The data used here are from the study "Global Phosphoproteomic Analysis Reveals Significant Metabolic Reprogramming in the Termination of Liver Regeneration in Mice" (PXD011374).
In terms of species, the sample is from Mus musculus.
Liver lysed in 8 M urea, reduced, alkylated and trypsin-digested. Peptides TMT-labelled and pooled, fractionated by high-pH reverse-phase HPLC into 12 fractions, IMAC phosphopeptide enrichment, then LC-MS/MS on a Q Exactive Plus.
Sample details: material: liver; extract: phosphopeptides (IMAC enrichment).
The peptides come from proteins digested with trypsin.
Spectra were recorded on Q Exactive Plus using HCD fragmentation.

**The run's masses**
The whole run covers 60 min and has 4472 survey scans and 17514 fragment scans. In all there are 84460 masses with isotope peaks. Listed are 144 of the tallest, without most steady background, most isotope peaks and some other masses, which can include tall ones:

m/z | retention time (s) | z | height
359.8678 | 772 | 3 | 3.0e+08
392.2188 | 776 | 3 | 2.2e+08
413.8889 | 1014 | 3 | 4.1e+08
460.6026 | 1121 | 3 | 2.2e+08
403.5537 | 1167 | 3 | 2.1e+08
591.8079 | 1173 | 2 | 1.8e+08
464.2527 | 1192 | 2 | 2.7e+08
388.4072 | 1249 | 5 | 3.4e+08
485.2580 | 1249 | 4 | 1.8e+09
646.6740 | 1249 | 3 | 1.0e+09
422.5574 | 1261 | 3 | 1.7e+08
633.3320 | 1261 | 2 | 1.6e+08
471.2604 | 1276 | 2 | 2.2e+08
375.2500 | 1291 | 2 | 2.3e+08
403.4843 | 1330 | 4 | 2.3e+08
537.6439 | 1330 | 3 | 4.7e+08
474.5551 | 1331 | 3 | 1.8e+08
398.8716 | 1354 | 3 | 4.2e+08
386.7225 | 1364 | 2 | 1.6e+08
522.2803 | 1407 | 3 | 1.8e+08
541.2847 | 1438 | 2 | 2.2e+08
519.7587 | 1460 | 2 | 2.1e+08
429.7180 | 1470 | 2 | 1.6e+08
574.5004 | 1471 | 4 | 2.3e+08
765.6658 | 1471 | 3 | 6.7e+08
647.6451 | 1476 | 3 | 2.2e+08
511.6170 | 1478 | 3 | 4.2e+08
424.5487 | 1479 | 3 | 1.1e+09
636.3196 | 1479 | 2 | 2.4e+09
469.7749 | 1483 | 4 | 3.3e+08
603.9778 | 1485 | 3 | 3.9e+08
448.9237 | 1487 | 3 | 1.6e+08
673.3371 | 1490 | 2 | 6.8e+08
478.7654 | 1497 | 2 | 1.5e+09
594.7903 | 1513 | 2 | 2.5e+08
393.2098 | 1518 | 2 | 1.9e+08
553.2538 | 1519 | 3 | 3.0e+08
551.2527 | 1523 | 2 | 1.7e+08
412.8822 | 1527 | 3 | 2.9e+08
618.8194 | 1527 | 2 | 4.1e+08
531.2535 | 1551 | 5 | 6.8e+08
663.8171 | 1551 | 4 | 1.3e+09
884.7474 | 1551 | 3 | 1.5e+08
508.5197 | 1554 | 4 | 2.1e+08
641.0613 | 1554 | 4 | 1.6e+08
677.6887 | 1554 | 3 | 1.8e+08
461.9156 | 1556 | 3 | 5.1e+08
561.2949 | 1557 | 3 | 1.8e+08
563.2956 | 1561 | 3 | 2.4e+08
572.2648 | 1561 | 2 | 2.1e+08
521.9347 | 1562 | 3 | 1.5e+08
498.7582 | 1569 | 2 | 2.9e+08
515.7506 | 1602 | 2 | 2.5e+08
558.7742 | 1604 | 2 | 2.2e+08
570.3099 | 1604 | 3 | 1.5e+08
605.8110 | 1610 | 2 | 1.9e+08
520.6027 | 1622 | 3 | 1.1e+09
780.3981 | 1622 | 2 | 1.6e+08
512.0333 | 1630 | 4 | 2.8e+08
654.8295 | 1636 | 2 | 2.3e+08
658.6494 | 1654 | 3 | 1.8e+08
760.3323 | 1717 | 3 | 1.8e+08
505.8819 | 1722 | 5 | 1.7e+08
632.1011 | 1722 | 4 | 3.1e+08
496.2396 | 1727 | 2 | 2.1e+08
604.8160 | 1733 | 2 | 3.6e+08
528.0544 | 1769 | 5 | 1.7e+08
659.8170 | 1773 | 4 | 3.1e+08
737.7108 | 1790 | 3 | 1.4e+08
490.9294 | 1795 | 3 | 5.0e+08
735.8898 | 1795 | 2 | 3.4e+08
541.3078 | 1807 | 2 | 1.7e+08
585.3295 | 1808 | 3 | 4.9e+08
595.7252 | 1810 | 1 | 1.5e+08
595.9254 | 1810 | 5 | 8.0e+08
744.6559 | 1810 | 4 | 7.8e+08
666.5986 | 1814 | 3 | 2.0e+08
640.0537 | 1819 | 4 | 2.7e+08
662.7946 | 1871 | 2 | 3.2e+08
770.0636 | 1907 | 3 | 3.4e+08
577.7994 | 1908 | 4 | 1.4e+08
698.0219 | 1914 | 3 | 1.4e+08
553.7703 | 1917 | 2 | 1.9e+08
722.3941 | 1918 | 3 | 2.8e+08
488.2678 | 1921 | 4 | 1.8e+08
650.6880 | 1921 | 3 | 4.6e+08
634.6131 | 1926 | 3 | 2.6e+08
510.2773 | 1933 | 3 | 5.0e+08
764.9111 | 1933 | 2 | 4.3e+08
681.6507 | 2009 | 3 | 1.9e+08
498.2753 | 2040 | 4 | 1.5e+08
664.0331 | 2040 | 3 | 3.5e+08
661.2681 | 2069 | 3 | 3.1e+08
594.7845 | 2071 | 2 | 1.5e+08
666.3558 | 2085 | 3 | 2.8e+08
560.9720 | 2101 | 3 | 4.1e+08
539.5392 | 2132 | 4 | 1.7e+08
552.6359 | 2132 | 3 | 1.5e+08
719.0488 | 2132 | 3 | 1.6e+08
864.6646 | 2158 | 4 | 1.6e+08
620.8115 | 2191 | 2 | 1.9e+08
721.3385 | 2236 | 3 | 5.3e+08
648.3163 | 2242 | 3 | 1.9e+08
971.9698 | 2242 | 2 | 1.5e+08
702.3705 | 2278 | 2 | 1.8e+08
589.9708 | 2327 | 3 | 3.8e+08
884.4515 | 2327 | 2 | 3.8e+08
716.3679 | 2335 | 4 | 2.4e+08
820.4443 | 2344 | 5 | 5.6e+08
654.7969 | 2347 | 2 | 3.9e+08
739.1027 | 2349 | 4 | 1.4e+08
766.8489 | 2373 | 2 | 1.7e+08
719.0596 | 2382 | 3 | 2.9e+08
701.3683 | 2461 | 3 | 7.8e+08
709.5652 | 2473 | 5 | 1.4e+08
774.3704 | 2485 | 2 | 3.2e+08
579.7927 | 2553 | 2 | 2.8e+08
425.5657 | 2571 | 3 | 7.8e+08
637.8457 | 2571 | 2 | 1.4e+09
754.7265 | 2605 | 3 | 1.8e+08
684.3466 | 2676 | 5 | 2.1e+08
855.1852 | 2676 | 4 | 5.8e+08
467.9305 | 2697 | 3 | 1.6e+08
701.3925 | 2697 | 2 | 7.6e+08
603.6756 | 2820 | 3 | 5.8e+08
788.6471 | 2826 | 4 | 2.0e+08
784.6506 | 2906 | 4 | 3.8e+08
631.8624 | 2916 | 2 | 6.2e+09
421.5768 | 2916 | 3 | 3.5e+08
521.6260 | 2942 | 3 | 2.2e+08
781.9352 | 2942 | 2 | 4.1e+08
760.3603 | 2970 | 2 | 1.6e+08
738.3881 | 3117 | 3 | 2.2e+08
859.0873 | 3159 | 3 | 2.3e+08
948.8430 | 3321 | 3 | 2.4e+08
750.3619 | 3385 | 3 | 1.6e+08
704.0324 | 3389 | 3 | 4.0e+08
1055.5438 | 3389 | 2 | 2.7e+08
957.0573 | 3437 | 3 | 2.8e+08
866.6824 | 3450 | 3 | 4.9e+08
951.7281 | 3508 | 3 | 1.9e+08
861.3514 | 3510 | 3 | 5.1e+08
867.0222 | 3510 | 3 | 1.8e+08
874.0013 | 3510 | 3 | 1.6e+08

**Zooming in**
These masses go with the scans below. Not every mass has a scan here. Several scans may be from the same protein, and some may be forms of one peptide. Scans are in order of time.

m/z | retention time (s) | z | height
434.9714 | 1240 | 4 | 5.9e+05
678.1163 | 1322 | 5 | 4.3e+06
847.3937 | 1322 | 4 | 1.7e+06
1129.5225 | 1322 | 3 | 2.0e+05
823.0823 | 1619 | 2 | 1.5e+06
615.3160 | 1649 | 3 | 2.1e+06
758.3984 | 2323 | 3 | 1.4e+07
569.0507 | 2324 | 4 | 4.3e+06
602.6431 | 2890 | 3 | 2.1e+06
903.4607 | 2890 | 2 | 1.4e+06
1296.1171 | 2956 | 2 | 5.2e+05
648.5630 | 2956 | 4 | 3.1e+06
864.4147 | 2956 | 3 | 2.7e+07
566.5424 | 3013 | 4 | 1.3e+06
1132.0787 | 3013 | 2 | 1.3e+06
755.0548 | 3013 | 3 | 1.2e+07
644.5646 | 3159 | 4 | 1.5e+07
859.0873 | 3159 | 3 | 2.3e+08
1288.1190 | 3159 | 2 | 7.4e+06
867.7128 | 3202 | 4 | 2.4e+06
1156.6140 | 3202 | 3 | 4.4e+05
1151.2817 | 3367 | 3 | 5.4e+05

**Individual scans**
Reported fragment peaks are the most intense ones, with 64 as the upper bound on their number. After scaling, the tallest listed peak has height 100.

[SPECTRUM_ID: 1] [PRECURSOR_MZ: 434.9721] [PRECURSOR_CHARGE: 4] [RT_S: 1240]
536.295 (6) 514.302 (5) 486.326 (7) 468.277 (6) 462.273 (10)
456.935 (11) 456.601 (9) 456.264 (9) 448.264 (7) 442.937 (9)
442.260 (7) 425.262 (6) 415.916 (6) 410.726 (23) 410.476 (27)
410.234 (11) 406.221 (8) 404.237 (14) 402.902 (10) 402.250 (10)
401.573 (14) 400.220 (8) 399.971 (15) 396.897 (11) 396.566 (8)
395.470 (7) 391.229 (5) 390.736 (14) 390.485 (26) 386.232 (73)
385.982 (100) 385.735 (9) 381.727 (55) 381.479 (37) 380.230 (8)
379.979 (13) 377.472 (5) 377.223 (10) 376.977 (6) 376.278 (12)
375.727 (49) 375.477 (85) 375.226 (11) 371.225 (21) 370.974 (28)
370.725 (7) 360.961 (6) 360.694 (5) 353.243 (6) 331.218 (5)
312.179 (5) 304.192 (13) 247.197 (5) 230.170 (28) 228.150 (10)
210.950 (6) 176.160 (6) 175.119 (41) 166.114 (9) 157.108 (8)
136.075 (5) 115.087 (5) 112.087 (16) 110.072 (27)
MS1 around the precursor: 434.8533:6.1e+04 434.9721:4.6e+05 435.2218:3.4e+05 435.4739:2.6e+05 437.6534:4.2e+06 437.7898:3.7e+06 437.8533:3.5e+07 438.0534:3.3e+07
Fragment annotation: none made
First choice: no peptide assigned

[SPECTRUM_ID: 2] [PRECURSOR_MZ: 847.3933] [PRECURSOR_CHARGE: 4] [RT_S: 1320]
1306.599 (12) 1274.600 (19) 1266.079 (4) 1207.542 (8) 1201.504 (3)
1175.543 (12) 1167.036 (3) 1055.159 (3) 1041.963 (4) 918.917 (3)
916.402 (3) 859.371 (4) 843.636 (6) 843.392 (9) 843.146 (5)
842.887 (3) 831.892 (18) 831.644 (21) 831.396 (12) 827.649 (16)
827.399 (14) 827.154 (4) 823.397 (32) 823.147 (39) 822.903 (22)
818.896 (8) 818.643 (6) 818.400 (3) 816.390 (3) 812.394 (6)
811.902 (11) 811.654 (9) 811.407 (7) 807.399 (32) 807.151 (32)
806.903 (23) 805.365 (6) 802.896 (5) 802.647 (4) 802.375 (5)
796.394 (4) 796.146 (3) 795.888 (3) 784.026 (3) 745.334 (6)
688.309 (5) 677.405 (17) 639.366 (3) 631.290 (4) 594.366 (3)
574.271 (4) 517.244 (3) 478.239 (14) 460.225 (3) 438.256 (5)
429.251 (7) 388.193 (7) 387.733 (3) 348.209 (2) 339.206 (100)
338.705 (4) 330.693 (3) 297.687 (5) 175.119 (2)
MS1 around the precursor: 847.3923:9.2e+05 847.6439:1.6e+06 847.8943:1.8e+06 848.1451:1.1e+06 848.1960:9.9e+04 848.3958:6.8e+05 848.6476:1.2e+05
Fragment annotation: 175.119: y1; 460.225: y6; 517.244: y7; 574.271: y8; 631.290: y9; 688.309: y10; 745.334: y11; 859.371: y13; 916.402: y14; 1201.504: y19; 918.917: y25++; 1207.542: y30++; 805.365: y30+++; 1306.599: y32++; 594.366: b3; 297.687: b3++; 388.193: b4++; 843.392: b23+++; 1175.543: y30-CH4SO++; 677.405: b4-H3PO4; 339.206: b4-H3PO4++; 387.733: b5-H3PO4++; 438.256: b6-H3PO4++; 478.239: b6-H2O++; 822.903: parent-H3PO4++++; 831.396: parent-CH4SO++++; 842.887: parent-H2O++++; 843.146: parent-NH3++++; 823.147: parent-H3PO4++++ isotope; 823.397: parent-H3PO4++++ 2nd isotope; 831.644: parent-CH4SO++++ isotope; 831.892: parent-CH4SO++++ 2nd isotope
First choice: (+229.16)-RAHT(+79.97)PTPGIYM(+15.99)GRPTHSGGGGGGGGGGGGGGGGGGR
Confidence in the match: 85%
Not ruled out: something unlisted (prob. 15%)
From: Transformer-2 protein homolog alpha (Tra2a, E9QP00)

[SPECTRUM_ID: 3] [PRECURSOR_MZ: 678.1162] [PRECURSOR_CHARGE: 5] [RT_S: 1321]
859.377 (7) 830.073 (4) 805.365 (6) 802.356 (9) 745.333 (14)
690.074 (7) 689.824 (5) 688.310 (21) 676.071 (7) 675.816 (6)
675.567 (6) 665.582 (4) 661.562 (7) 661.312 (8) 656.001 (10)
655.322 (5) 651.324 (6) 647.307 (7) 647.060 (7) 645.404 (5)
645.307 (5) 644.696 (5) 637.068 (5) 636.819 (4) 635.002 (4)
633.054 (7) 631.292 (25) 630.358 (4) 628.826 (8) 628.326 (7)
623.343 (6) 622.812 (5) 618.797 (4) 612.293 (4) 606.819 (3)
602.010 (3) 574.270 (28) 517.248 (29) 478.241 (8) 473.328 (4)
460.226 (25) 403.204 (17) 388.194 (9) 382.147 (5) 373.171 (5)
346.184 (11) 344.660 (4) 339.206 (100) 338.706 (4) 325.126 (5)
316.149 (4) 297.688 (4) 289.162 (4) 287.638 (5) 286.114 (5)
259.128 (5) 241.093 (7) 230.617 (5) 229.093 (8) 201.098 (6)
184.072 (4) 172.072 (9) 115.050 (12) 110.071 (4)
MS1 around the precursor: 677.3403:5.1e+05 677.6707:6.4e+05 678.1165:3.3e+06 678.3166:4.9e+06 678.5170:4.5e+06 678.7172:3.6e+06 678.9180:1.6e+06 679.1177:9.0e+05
The same neutral mass as scan 2, at another charge and at about the same time. Recurring here: that scan's y6, y7, y8, y9, y10, y11, y13 and y30+++.
Fragment annotation: 289.162: y3; 346.184: y4; 403.204: y5; 460.226: y6; 230.617: y6++; 517.248: y7; 259.128: y7++; 574.270: y8; 287.638: y8++; 631.292: y9; 316.149: y9++; 688.310: y10; 344.660: y10++; 745.333: y11; 373.171: y11++; 802.356: y12; 859.377: y13; 805.365: y30+++; 297.688: b3++; 388.194: b4++; 339.206: b4-H3PO4++; 478.241: b6-H2O++; 115.050: GG internal; 172.072: GGG internal; 229.093: GGGG internal; 110.071: imm H
First choice: (+229.16)-RAHT(+79.97)PTPGIYM(+15.99)GRPTHSGGGGGGGGGGGGGGGGGGR
Confidence in the match: 85%
Not ruled out: something unlisted (prob. 15%)
From: Transformer-2 protein homolog alpha (Tra2a, E9QP00)

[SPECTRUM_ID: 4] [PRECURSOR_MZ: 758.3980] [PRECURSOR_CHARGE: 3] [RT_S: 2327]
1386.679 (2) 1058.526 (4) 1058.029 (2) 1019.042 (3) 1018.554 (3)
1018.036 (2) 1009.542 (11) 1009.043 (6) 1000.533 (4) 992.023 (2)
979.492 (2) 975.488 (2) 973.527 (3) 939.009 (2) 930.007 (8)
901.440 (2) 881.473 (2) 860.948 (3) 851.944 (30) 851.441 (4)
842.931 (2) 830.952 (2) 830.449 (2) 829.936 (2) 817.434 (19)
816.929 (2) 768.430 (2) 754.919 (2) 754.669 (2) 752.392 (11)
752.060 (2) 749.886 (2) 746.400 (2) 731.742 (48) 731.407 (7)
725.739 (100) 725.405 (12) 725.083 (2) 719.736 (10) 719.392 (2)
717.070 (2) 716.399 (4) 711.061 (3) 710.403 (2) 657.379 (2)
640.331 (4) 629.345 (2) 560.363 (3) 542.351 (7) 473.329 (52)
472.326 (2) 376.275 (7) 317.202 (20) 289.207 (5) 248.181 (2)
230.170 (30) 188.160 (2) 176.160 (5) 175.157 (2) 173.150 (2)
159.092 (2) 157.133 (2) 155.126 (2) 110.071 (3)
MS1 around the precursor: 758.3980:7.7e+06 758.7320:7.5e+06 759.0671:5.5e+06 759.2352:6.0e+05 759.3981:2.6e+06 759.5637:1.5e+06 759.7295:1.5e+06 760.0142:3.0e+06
Fragment annotation: 376.275: y1; 473.329: y2; 640.331: y3; 317.202: b1; 629.345: b4; 975.488: b8; 542.351: y3-H3PO4; 657.379: y4-H3PO4; 830.952: y11-H3PO4++; 881.473: y12-H3PO4++; 930.007: y13-H3PO4++; 851.944: b12-H3PO4++; 289.207: a1; 725.739: parent-H3PO4+++; 752.392: parent-H2O+++; 159.092: imm W; 230.170: intact tag
First choice: (+229.16)-SPTNSTGTWK(+229.16)DS(+79.97)PK(+229.16)
Confidence in the match: 99%
From: Vasopressin V1a receptor (Avpr1a, Q62463)

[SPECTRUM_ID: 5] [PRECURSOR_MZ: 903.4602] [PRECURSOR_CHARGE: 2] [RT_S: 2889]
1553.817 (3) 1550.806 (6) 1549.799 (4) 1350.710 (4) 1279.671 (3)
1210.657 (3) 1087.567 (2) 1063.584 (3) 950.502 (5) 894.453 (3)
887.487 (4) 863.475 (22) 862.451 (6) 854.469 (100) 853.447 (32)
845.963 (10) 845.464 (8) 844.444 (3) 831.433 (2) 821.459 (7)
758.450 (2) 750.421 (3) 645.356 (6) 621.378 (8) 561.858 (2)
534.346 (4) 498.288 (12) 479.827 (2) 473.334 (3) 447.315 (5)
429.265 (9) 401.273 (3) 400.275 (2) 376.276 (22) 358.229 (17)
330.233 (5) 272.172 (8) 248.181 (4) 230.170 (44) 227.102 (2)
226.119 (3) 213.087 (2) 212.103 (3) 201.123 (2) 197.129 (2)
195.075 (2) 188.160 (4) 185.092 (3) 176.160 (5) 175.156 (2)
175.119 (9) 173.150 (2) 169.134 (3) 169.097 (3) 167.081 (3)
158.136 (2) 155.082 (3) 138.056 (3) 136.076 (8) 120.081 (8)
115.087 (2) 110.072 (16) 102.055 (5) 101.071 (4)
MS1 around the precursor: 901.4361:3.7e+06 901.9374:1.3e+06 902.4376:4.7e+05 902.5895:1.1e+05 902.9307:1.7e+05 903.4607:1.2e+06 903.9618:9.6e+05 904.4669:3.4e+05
Fragment annotation: 376.276: y1; 447.315: y2; 534.346: y3; 621.378: y4; 750.421: y5; 821.459: y6; 950.502: y7; 1063.584: y8; 1210.657: y9; 358.229: b1; 429.265: b2; 1279.671: y10-H3PO4; 1350.710: y11-H3PO4; 498.288: b3-H3PO4; 645.356: b4-H3PO4; 887.487: b6-H3PO4; 1087.567: b8-H3PO4; 330.233: a1; 401.273: a2; 854.469: parent-H3PO4++; 894.453: parent-H2O++; 101.071: imm Q; 102.055: imm E; 120.081: imm F; 230.170: intact tag
First choice: (+229.16)-QAS(+79.97)FLEAESSAK(+229.16)
Confidence in the match: 99%
From: Ras and Rab interactor 2 (Rin2, Q9D684)

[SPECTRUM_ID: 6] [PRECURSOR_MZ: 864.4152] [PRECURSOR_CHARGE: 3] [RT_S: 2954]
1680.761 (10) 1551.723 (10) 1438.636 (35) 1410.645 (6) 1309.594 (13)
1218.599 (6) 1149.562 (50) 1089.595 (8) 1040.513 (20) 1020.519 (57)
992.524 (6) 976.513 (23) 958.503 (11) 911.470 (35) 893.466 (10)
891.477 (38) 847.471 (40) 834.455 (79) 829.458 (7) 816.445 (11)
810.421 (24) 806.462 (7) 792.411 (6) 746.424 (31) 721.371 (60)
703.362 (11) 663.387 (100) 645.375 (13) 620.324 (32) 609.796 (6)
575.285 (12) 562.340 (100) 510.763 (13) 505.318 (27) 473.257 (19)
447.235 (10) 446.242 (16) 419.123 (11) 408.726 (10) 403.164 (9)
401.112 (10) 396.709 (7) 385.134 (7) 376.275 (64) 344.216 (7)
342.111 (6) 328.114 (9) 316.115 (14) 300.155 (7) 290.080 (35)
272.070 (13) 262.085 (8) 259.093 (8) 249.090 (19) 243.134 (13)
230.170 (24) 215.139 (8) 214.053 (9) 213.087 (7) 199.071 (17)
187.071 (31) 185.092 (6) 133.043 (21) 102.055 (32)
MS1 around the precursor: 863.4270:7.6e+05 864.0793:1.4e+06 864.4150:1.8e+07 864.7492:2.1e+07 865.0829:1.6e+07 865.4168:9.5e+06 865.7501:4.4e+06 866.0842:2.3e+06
Fragment annotation: 376.275: y1; 505.318: y2; 562.340: y3; 663.387: y4; 810.421: y5; 911.470: y6; 1040.513: y7; 344.216: b1; 473.257: b2; 620.324: b3; 721.371: b4; 834.455: b5; 891.477: b6; 1020.519: b7; 1149.562: b8; 1309.594: b9; 1438.636: b10; 1551.723: b11; 1680.761: b12; 645.375: y4-H2O; 746.424: y5-CH4SO; 792.411: y5-H2O; 396.709: y5-H2O++; 847.471: y6-CH4SO; 893.466: y6-H2O; 447.235: y6-H2O++; 976.513: y7-CH4SO; 1089.595: y8-CH4SO; 703.362: b4-H2O; 816.445: b5-H2O; 806.462: a5; 992.524: a7; 1410.645: a10; 187.071: GE internal; 215.139: TL internal; 243.134: EL internal; 249.090: TM(+15.99) internal; 259.093: EE internal; 262.085: EC(+57.02)-CO internal; 272.070: EC(+57.02)-H2O internal; 290.080: EC(+57.02) internal; 300.155: LGE internal; 316.115: GEE internal; 401.112: EEC(+57.02)-H2O internal; 403.164: C(+57.02)EL internal; 419.123: EEC(+57.02) internal; 102.055: imm E; 133.043: imm C(cam); 230.170: intact tag
First choice: (+229.16)-NEFTLGEEC(+57.02)ELETM(+15.99)TGEK(+229.16)
Confidence in the match: 99%
From: Fatty acid-binding protein, liver (Fabp1, P12710)

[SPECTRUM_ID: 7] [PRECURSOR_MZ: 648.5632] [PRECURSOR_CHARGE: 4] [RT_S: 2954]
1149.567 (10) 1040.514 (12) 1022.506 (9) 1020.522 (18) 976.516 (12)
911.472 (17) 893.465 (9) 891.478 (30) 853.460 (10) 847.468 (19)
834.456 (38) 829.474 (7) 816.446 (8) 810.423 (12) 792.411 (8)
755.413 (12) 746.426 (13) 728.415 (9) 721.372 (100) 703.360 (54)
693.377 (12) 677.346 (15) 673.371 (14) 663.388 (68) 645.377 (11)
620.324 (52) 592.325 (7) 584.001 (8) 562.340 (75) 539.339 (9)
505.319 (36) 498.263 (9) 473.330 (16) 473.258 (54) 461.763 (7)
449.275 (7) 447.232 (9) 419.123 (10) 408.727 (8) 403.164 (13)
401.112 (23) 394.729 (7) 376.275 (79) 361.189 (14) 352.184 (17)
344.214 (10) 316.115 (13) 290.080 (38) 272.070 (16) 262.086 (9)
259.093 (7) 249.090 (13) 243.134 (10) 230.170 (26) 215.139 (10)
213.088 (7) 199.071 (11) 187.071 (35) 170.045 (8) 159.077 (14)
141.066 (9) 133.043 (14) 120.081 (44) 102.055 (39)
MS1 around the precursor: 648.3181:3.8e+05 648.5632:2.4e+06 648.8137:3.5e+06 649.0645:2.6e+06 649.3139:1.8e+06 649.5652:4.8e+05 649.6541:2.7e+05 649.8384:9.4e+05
The same neutral mass as scan 6, in a different charge state and at about the same time. Recurring here: scan 6's b8, y1, y2, y3, y4, y5, y6 and y7.
Fragment annotation: 376.275: y1; 505.319: y2; 562.340: y3; 663.388: y4; 810.423: y5; 911.472: y6; 1040.514: y7; 344.214: b1; 473.258: b2; 620.324: b3; 721.372: b4; 834.456: b5; 891.478: b6; 1020.522: b7; 1149.567: b8; 645.377: y4-H2O; 746.426: y5-CH4SO; 792.411: y5-H2O; 847.468: y6-CH4SO; 893.465: y6-H2O; 447.232: y6-H2O++; 976.516: y7-CH4SO; 1022.506: y7-H2O; 703.360: b4-H2O; 816.446: b5-H2O; 592.325: a3; 693.377: a4; 141.066: TG-H2O internal; 159.077: TG internal; 187.071: GE internal; 215.139: TL internal; 243.134: EL internal; 249.090: TM(+15.99) internal; 259.093: EE internal; 262.086: EC(+57.02)-CO internal; 272.070: EC(+57.02)-H2O internal; 290.080: EC(+57.02) internal; 316.115: GEE internal; 401.112: EEC(+57.02)-H2O internal; 403.164: C(+57.02)EL internal; 419.123: EEC(+57.02) internal; 102.055: imm E; 120.081: imm F; 133.043: imm C(cam); 230.170: intact tag
First choice: (+229.16)-NEFTLGEEC(+57.02)ELETM(+15.99)TGEK(+229.16)
Confidence in the match: 99%
From: Fatty acid-binding protein, liver (Fabp1, P12710)

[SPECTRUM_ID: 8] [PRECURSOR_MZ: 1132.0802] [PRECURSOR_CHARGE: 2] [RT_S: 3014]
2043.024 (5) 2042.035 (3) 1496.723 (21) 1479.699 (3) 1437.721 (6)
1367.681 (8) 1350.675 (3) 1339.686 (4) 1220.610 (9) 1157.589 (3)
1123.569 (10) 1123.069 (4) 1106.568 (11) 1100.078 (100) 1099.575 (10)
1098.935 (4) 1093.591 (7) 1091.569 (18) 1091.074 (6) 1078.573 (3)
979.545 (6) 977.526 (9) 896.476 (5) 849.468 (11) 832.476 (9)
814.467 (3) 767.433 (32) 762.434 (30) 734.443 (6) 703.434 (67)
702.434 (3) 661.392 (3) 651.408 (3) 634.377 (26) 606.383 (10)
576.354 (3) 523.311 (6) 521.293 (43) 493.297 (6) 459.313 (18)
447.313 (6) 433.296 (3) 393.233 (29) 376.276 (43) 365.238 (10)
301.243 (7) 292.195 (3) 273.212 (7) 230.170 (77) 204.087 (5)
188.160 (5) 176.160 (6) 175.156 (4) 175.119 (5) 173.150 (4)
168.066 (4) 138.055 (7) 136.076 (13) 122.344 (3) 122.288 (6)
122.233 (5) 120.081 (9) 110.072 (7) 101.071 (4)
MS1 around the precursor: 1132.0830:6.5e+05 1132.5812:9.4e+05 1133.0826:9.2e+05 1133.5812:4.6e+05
Fragment annotation: 376.276: y1; 523.311: y2; 767.433: y4; 896.476: y5; 1157.589: y7; 393.233: b1; 521.293: b2; 634.377: b3; 762.434: b4; 849.468: b5; 977.526: b6; 1106.568: b7; 1220.610: b8; 1367.681: b9; 1496.723: b10; 459.313: y2-CH4SO; 703.434: y4-CH4SO; 832.476: y5-CH4SO; 979.545: y6-CH4SO; 1093.591: y7-CH4SO; 1437.721: y10-CH4SO; 1479.699: b10-NH3; 365.238: a1; 493.297: a2; 606.383: a3; 734.443: a4; 1078.573: a7; 1339.686: a9; 1100.078: parent-CH4SO++; 1123.069: parent-H2O++; 1123.569: parent-NH3++; 101.071: imm Q; 120.081: imm F; 136.076: imm Y; 230.170: intact tag
First choice: (+229.16)-YQLQSQENFEPFM(+15.99)K(+229.16)
Confidence in the match: 99%
From: Fatty acid-binding protein, liver (Fabp1, P12710)

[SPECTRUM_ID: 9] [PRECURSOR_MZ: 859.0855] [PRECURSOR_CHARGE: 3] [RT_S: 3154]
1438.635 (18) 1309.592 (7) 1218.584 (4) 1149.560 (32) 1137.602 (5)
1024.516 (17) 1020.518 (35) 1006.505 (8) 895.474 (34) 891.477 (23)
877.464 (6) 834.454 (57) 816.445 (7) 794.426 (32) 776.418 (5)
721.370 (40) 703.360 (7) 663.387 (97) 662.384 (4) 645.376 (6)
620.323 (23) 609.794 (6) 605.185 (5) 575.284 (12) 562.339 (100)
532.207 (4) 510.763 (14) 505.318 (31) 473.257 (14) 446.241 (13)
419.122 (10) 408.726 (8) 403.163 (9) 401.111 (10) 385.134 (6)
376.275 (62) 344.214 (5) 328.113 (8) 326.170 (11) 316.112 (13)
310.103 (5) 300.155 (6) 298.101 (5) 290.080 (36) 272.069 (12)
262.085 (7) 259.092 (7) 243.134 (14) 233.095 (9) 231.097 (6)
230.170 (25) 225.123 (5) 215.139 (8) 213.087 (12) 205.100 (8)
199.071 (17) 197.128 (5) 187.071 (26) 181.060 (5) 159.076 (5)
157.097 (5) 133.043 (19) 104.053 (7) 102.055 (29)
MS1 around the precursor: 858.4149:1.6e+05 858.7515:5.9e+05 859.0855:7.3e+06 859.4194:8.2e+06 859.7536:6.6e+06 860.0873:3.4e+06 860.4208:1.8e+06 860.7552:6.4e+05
Against scan 7, the neutral mass is about 15.99 Da lighter. Shared peaks include that scan's b5, b6, b7, b8, y1, y2, y3 and y4. Moved by the same mass: that scan's y5 to 794.426, y6 to 895.474, y7 to 1024.516.
Fragment annotation: 376.275: y1; 505.318: y2; 562.339: y3; 663.387: y4; 794.426: y5; 895.474: y6; 1024.516: y7; 1137.602: y8; 344.214: b1; 473.257: b2; 620.323: b3; 721.370: b4; 834.454: b5; 891.477: b6; 1020.518: b7; 1149.560: b8; 1309.592: b9; 1438.635: b10; 645.376: y4-H2O; 776.418: y5-H2O; 877.464: y6-H2O; 1006.505: y7-H2O; 703.360: b4-H2O; 816.445: b5-H2O; 159.076: TG internal; 187.071: GE internal; 197.128: TL-H2O internal; 205.100: TM-CO internal; 213.087: ET-H2O internal; 215.139: TL internal; 225.123: EL-H2O internal; 231.097: ET internal; 233.095: TM internal; 243.134: EL internal; 259.092: EE internal; 262.085: EC(+57.02)-CO internal; 272.069: EC(+57.02)-H2O internal; 290.080: EC(+57.02) internal; 298.101: GEE-H2O internal; 300.155: LGE internal; 316.112: GEE internal; 401.111: EEC(+57.02)-H2O internal; 403.163: C(+57.02)EL internal; 419.122: EEC(+57.02) internal; 532.207: EC(+57.02)EL internal; 102.055: imm E; 104.053: imm M; 133.043: imm C(cam); 230.170: intact tag
First choice: (+229.16)-NEFTLGEEC(+57.02)ELETMTGEK(+229.16)
Confidence in the match: 99%
From: Fatty acid-binding protein, liver (Fabp1, P12710)

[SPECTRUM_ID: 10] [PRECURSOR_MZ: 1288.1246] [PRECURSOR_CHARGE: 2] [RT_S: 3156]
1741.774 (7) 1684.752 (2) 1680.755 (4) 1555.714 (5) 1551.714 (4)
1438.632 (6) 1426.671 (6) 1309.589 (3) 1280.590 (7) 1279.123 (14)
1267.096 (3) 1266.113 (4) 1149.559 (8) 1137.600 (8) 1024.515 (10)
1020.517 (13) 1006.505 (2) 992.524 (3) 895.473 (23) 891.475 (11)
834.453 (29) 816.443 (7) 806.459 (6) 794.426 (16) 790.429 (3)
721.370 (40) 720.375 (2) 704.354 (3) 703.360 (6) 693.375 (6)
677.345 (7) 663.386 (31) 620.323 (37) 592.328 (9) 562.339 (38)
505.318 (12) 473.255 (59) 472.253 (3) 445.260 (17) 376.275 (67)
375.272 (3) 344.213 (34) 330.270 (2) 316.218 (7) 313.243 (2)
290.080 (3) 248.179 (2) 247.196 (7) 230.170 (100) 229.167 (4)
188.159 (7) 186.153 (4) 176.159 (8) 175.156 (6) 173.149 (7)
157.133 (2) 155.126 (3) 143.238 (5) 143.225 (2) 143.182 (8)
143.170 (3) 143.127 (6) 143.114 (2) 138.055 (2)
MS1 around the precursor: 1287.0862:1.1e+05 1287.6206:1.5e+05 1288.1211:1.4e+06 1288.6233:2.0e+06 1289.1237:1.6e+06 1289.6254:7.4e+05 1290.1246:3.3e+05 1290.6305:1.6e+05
Same neutral mass as scan 9, at another charge and at about the same time. Recurring here: that scan's y1, y2, y3, y4, y5, y6, y7 and y8.
Fragment annotation: 376.275: y1; 505.318: y2; 562.339: y3; 663.386: y4; 794.426: y5; 895.473: y6; 1024.515: y7; 1137.600: y8; 1426.671: y10; 1555.714: y11; 1684.752: y12; 1741.774: y13; 344.213: b1; 473.255: b2; 620.323: b3; 721.370: b4; 834.453: b5; 891.475: b6; 1020.517: b7; 1149.559: b8; 1309.589: b9; 1438.632: b10; 1551.714: b11; 1680.755: b12; 1006.505: y7-H2O; 703.360: b4-H2O; 816.443: b5-H2O; 316.218: a1; 445.260: a2; 592.328: a3; 693.375: a4; 806.459: a5; 992.524: a7; 290.080: EC(+57.02) internal; 230.170: intact tag
First choice: (+229.16)-NEFTLGEEC(+57.02)ELETMTGEK(+229.16)
Confidence in the match: 99%
From: Fatty acid-binding protein, liver (Fabp1, P12710)

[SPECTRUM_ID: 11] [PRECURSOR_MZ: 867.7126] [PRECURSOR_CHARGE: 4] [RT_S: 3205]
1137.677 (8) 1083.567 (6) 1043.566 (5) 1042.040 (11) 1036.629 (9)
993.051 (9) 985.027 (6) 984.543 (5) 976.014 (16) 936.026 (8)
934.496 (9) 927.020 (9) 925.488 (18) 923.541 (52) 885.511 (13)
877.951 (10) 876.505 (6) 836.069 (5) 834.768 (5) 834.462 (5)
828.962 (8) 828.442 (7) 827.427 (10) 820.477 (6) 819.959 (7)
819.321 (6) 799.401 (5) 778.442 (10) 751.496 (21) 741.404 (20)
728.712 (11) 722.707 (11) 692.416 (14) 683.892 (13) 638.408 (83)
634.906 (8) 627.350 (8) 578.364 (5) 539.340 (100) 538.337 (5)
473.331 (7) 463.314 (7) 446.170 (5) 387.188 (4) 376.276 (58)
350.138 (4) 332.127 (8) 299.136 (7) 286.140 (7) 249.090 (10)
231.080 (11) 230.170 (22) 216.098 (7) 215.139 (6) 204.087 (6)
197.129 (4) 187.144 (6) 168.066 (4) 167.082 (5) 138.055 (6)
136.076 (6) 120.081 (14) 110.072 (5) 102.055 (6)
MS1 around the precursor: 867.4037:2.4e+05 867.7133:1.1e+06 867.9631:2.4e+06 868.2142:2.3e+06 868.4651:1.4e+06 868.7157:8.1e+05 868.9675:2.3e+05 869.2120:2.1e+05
Fragment annotation: 376.276: y1; 539.340: y2; 638.408: y3; 751.496: y4; 923.541: y6; 1036.629: y7; 1137.677: y8; 627.350: b7++; 683.892: b8++; 741.404: b9++; 827.427: b11++; 877.951: b12++; 934.496: b13++; 985.027: b14++; 1042.040: b15++; 463.314: b5-H3PO4++; 578.364: b7-H3PO4++; 634.906: b8-H3PO4++; 692.416: b9-H3PO4++; 778.442: b11-H3PO4++; 828.962: b12-H3PO4++; 885.511: b13-H3PO4++; 925.488: b13-H2O++; 936.026: b14-H3PO4++; 976.014: b14-H2O++; 993.051: b15-H3PO4++; 1083.567: b16-H2O++; 187.144: TI-CO internal; 197.129: TI-H2O internal; 215.139: TI internal; 216.098: TN internal; 231.080: TM(+15.99)-H2O internal; 249.090: TM(+15.99) internal; 286.140: LN(+0.98)G internal; 332.127: TM(+15.99)T-H2O internal; 350.138: TM(+15.99)T internal; 387.188: GDTI internal; 102.055: imm E; 136.076: imm Y; 230.170: intact tag
First choice: (+229.16)-GIK(+229.16)S(+79.97)VTELN(+0.98)GDTITNTM(+15.99)TLGDIVYK(+229.16)
Confidence in the match: 90%
From: Fatty acid-binding protein, liver (Fabp1, P12710)

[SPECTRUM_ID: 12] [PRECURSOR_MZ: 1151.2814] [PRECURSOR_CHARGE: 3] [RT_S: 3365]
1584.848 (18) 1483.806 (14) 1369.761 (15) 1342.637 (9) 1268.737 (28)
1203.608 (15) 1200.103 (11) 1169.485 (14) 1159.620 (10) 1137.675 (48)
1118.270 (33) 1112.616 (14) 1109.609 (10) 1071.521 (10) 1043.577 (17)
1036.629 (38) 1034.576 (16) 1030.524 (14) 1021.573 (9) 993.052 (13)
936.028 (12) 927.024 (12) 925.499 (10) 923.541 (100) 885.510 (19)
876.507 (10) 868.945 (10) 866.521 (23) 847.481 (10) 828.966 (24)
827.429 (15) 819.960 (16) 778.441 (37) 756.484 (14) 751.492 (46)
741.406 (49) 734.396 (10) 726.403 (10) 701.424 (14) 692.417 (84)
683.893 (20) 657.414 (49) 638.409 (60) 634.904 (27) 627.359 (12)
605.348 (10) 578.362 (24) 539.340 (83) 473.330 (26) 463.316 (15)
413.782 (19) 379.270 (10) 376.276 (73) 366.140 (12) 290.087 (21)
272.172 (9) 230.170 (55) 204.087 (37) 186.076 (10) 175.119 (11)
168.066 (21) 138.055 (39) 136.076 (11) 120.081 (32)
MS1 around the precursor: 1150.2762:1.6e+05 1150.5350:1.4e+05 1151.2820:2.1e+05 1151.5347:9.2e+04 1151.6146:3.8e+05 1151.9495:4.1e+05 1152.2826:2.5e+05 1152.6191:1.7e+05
Relative to scan 11, this peptide measures about 16.00 Da lighter. Shared peaks include scan 11's b11++, y1, y2, y3, y4, y6, y7 and y8.
Fragment annotation: 376.276: y1; 539.340: y2; 638.409: y3; 751.492: y4; 866.521: y5; 923.541: y6; 1036.629: y7; 1137.675: y8; 1369.761: y10; 1483.806: y11; 1584.848: y12; 379.270: b3++; 683.893: b8++; 741.406: b9++; 827.429: b11++; 413.782: b4-H3PO4++; 463.316: b5-H3PO4++; 578.362: b7-H3PO4++; 634.904: b8-H3PO4++; 692.417: b9-H3PO4++; 778.441: b11-H3PO4++; 828.966: b12-H3PO4++; 868.945: b12-H2O++; 885.510: b13-H3PO4++; 925.499: b13-H2O++; 936.028: b14-H3PO4++; 993.052: b15-H3PO4++; 1043.577: b16-H3PO4++; 1159.620: b18-H3PO4++; 1200.103: b18-NH3++; 136.076: imm Y; 230.170: intact tag
First choice: (+229.16)-GIK(+229.16)S(+79.97)VTELN(+0.98)GDTITNTMTLGDIVYK(+229.16)
Confidence in the match: 90%
From: Fatty acid-binding protein, liver (Fabp1, P12710)

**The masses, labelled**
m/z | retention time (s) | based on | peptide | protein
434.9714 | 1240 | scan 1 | no label | -
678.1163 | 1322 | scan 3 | (+229.16)-RAHT(+79.97)PTPGIYM(+15.99)GRPTHSGGGGGGGGGGGGGGGGGGR | Tra2a
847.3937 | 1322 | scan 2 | (+229.16)-RAHT(+79.97)PTPGIYM(+15.99)GRPTHSGGGGGGGGGGGGGGGGGGR | Tra2a
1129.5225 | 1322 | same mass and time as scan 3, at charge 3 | (+229.16)-RAHT(+79.97)PTPGIYM(+15.99)GRPTHSGGGGGGGGGGGGGGGGGGR | Tra2a
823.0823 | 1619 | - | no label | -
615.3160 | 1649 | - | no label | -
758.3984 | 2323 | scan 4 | (+229.16)-SPTNSTGTWK(+229.16)DS(+79.97)PK(+229.16) | Avpr1a
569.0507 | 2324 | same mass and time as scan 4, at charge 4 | (+229.16)-SPTNSTGTWK(+229.16)DS(+79.97)PK(+229.16) | Avpr1a
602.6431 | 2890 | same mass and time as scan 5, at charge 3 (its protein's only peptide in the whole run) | (+229.16)-QAS(+79.97)FLEAESSAK(+229.16) | Rin2 (rests on one peptide)
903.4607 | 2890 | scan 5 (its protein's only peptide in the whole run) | (+229.16)-QAS(+79.97)FLEAESSAK(+229.16) | Rin2 (rests on one peptide)
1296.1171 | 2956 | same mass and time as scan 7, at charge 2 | (+229.16)-NEFTLGEEC(+57.02)ELETM(+15.99)TGEK(+229.16) | Fabp1
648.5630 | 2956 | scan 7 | (+229.16)-NEFTLGEEC(+57.02)ELETM(+15.99)TGEK(+229.16) | Fabp1
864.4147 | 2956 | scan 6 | (+229.16)-NEFTLGEEC(+57.02)ELETM(+15.99)TGEK(+229.16) | Fabp1
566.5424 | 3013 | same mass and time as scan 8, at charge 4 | (+229.16)-YQLQSQENFEPFM(+15.99)K(+229.16) | Fabp1
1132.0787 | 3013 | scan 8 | (+229.16)-YQLQSQENFEPFM(+15.99)K(+229.16) | Fabp1
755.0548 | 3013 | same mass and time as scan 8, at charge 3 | (+229.16)-YQLQSQENFEPFM(+15.99)K(+229.16) | Fabp1
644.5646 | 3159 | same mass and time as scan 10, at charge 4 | (+229.16)-NEFTLGEEC(+57.02)ELETMTGEK(+229.16) | Fabp1
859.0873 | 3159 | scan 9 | (+229.16)-NEFTLGEEC(+57.02)ELETMTGEK(+229.16) | Fabp1
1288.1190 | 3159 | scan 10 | (+229.16)-NEFTLGEEC(+57.02)ELETMTGEK(+229.16) | Fabp1
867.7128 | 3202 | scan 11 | (+229.16)-GIK(+229.16)S(+79.97)VTELN(+0.98)GDTITNTM(+15.99)TLGDIVYK(+229.16) | Fabp1
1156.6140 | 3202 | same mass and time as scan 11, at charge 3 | (+229.16)-GIK(+229.16)S(+79.97)VTELN(+0.98)GDTITNTM(+15.99)TLGDIVYK(+229.16) | Fabp1
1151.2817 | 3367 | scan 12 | (+229.16)-GIK(+229.16)S(+79.97)VTELN(+0.98)GDTITNTMTLGDIVYK(+229.16) | Fabp1

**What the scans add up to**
- Scans 6, 7, 8, 9, 10, 11 and 12: 3 peptides of Fatty acid-binding protein, liver (Fabp1, P12710). These scans cover residues 7-20, 61-78 and 97-121 of its 127 residues.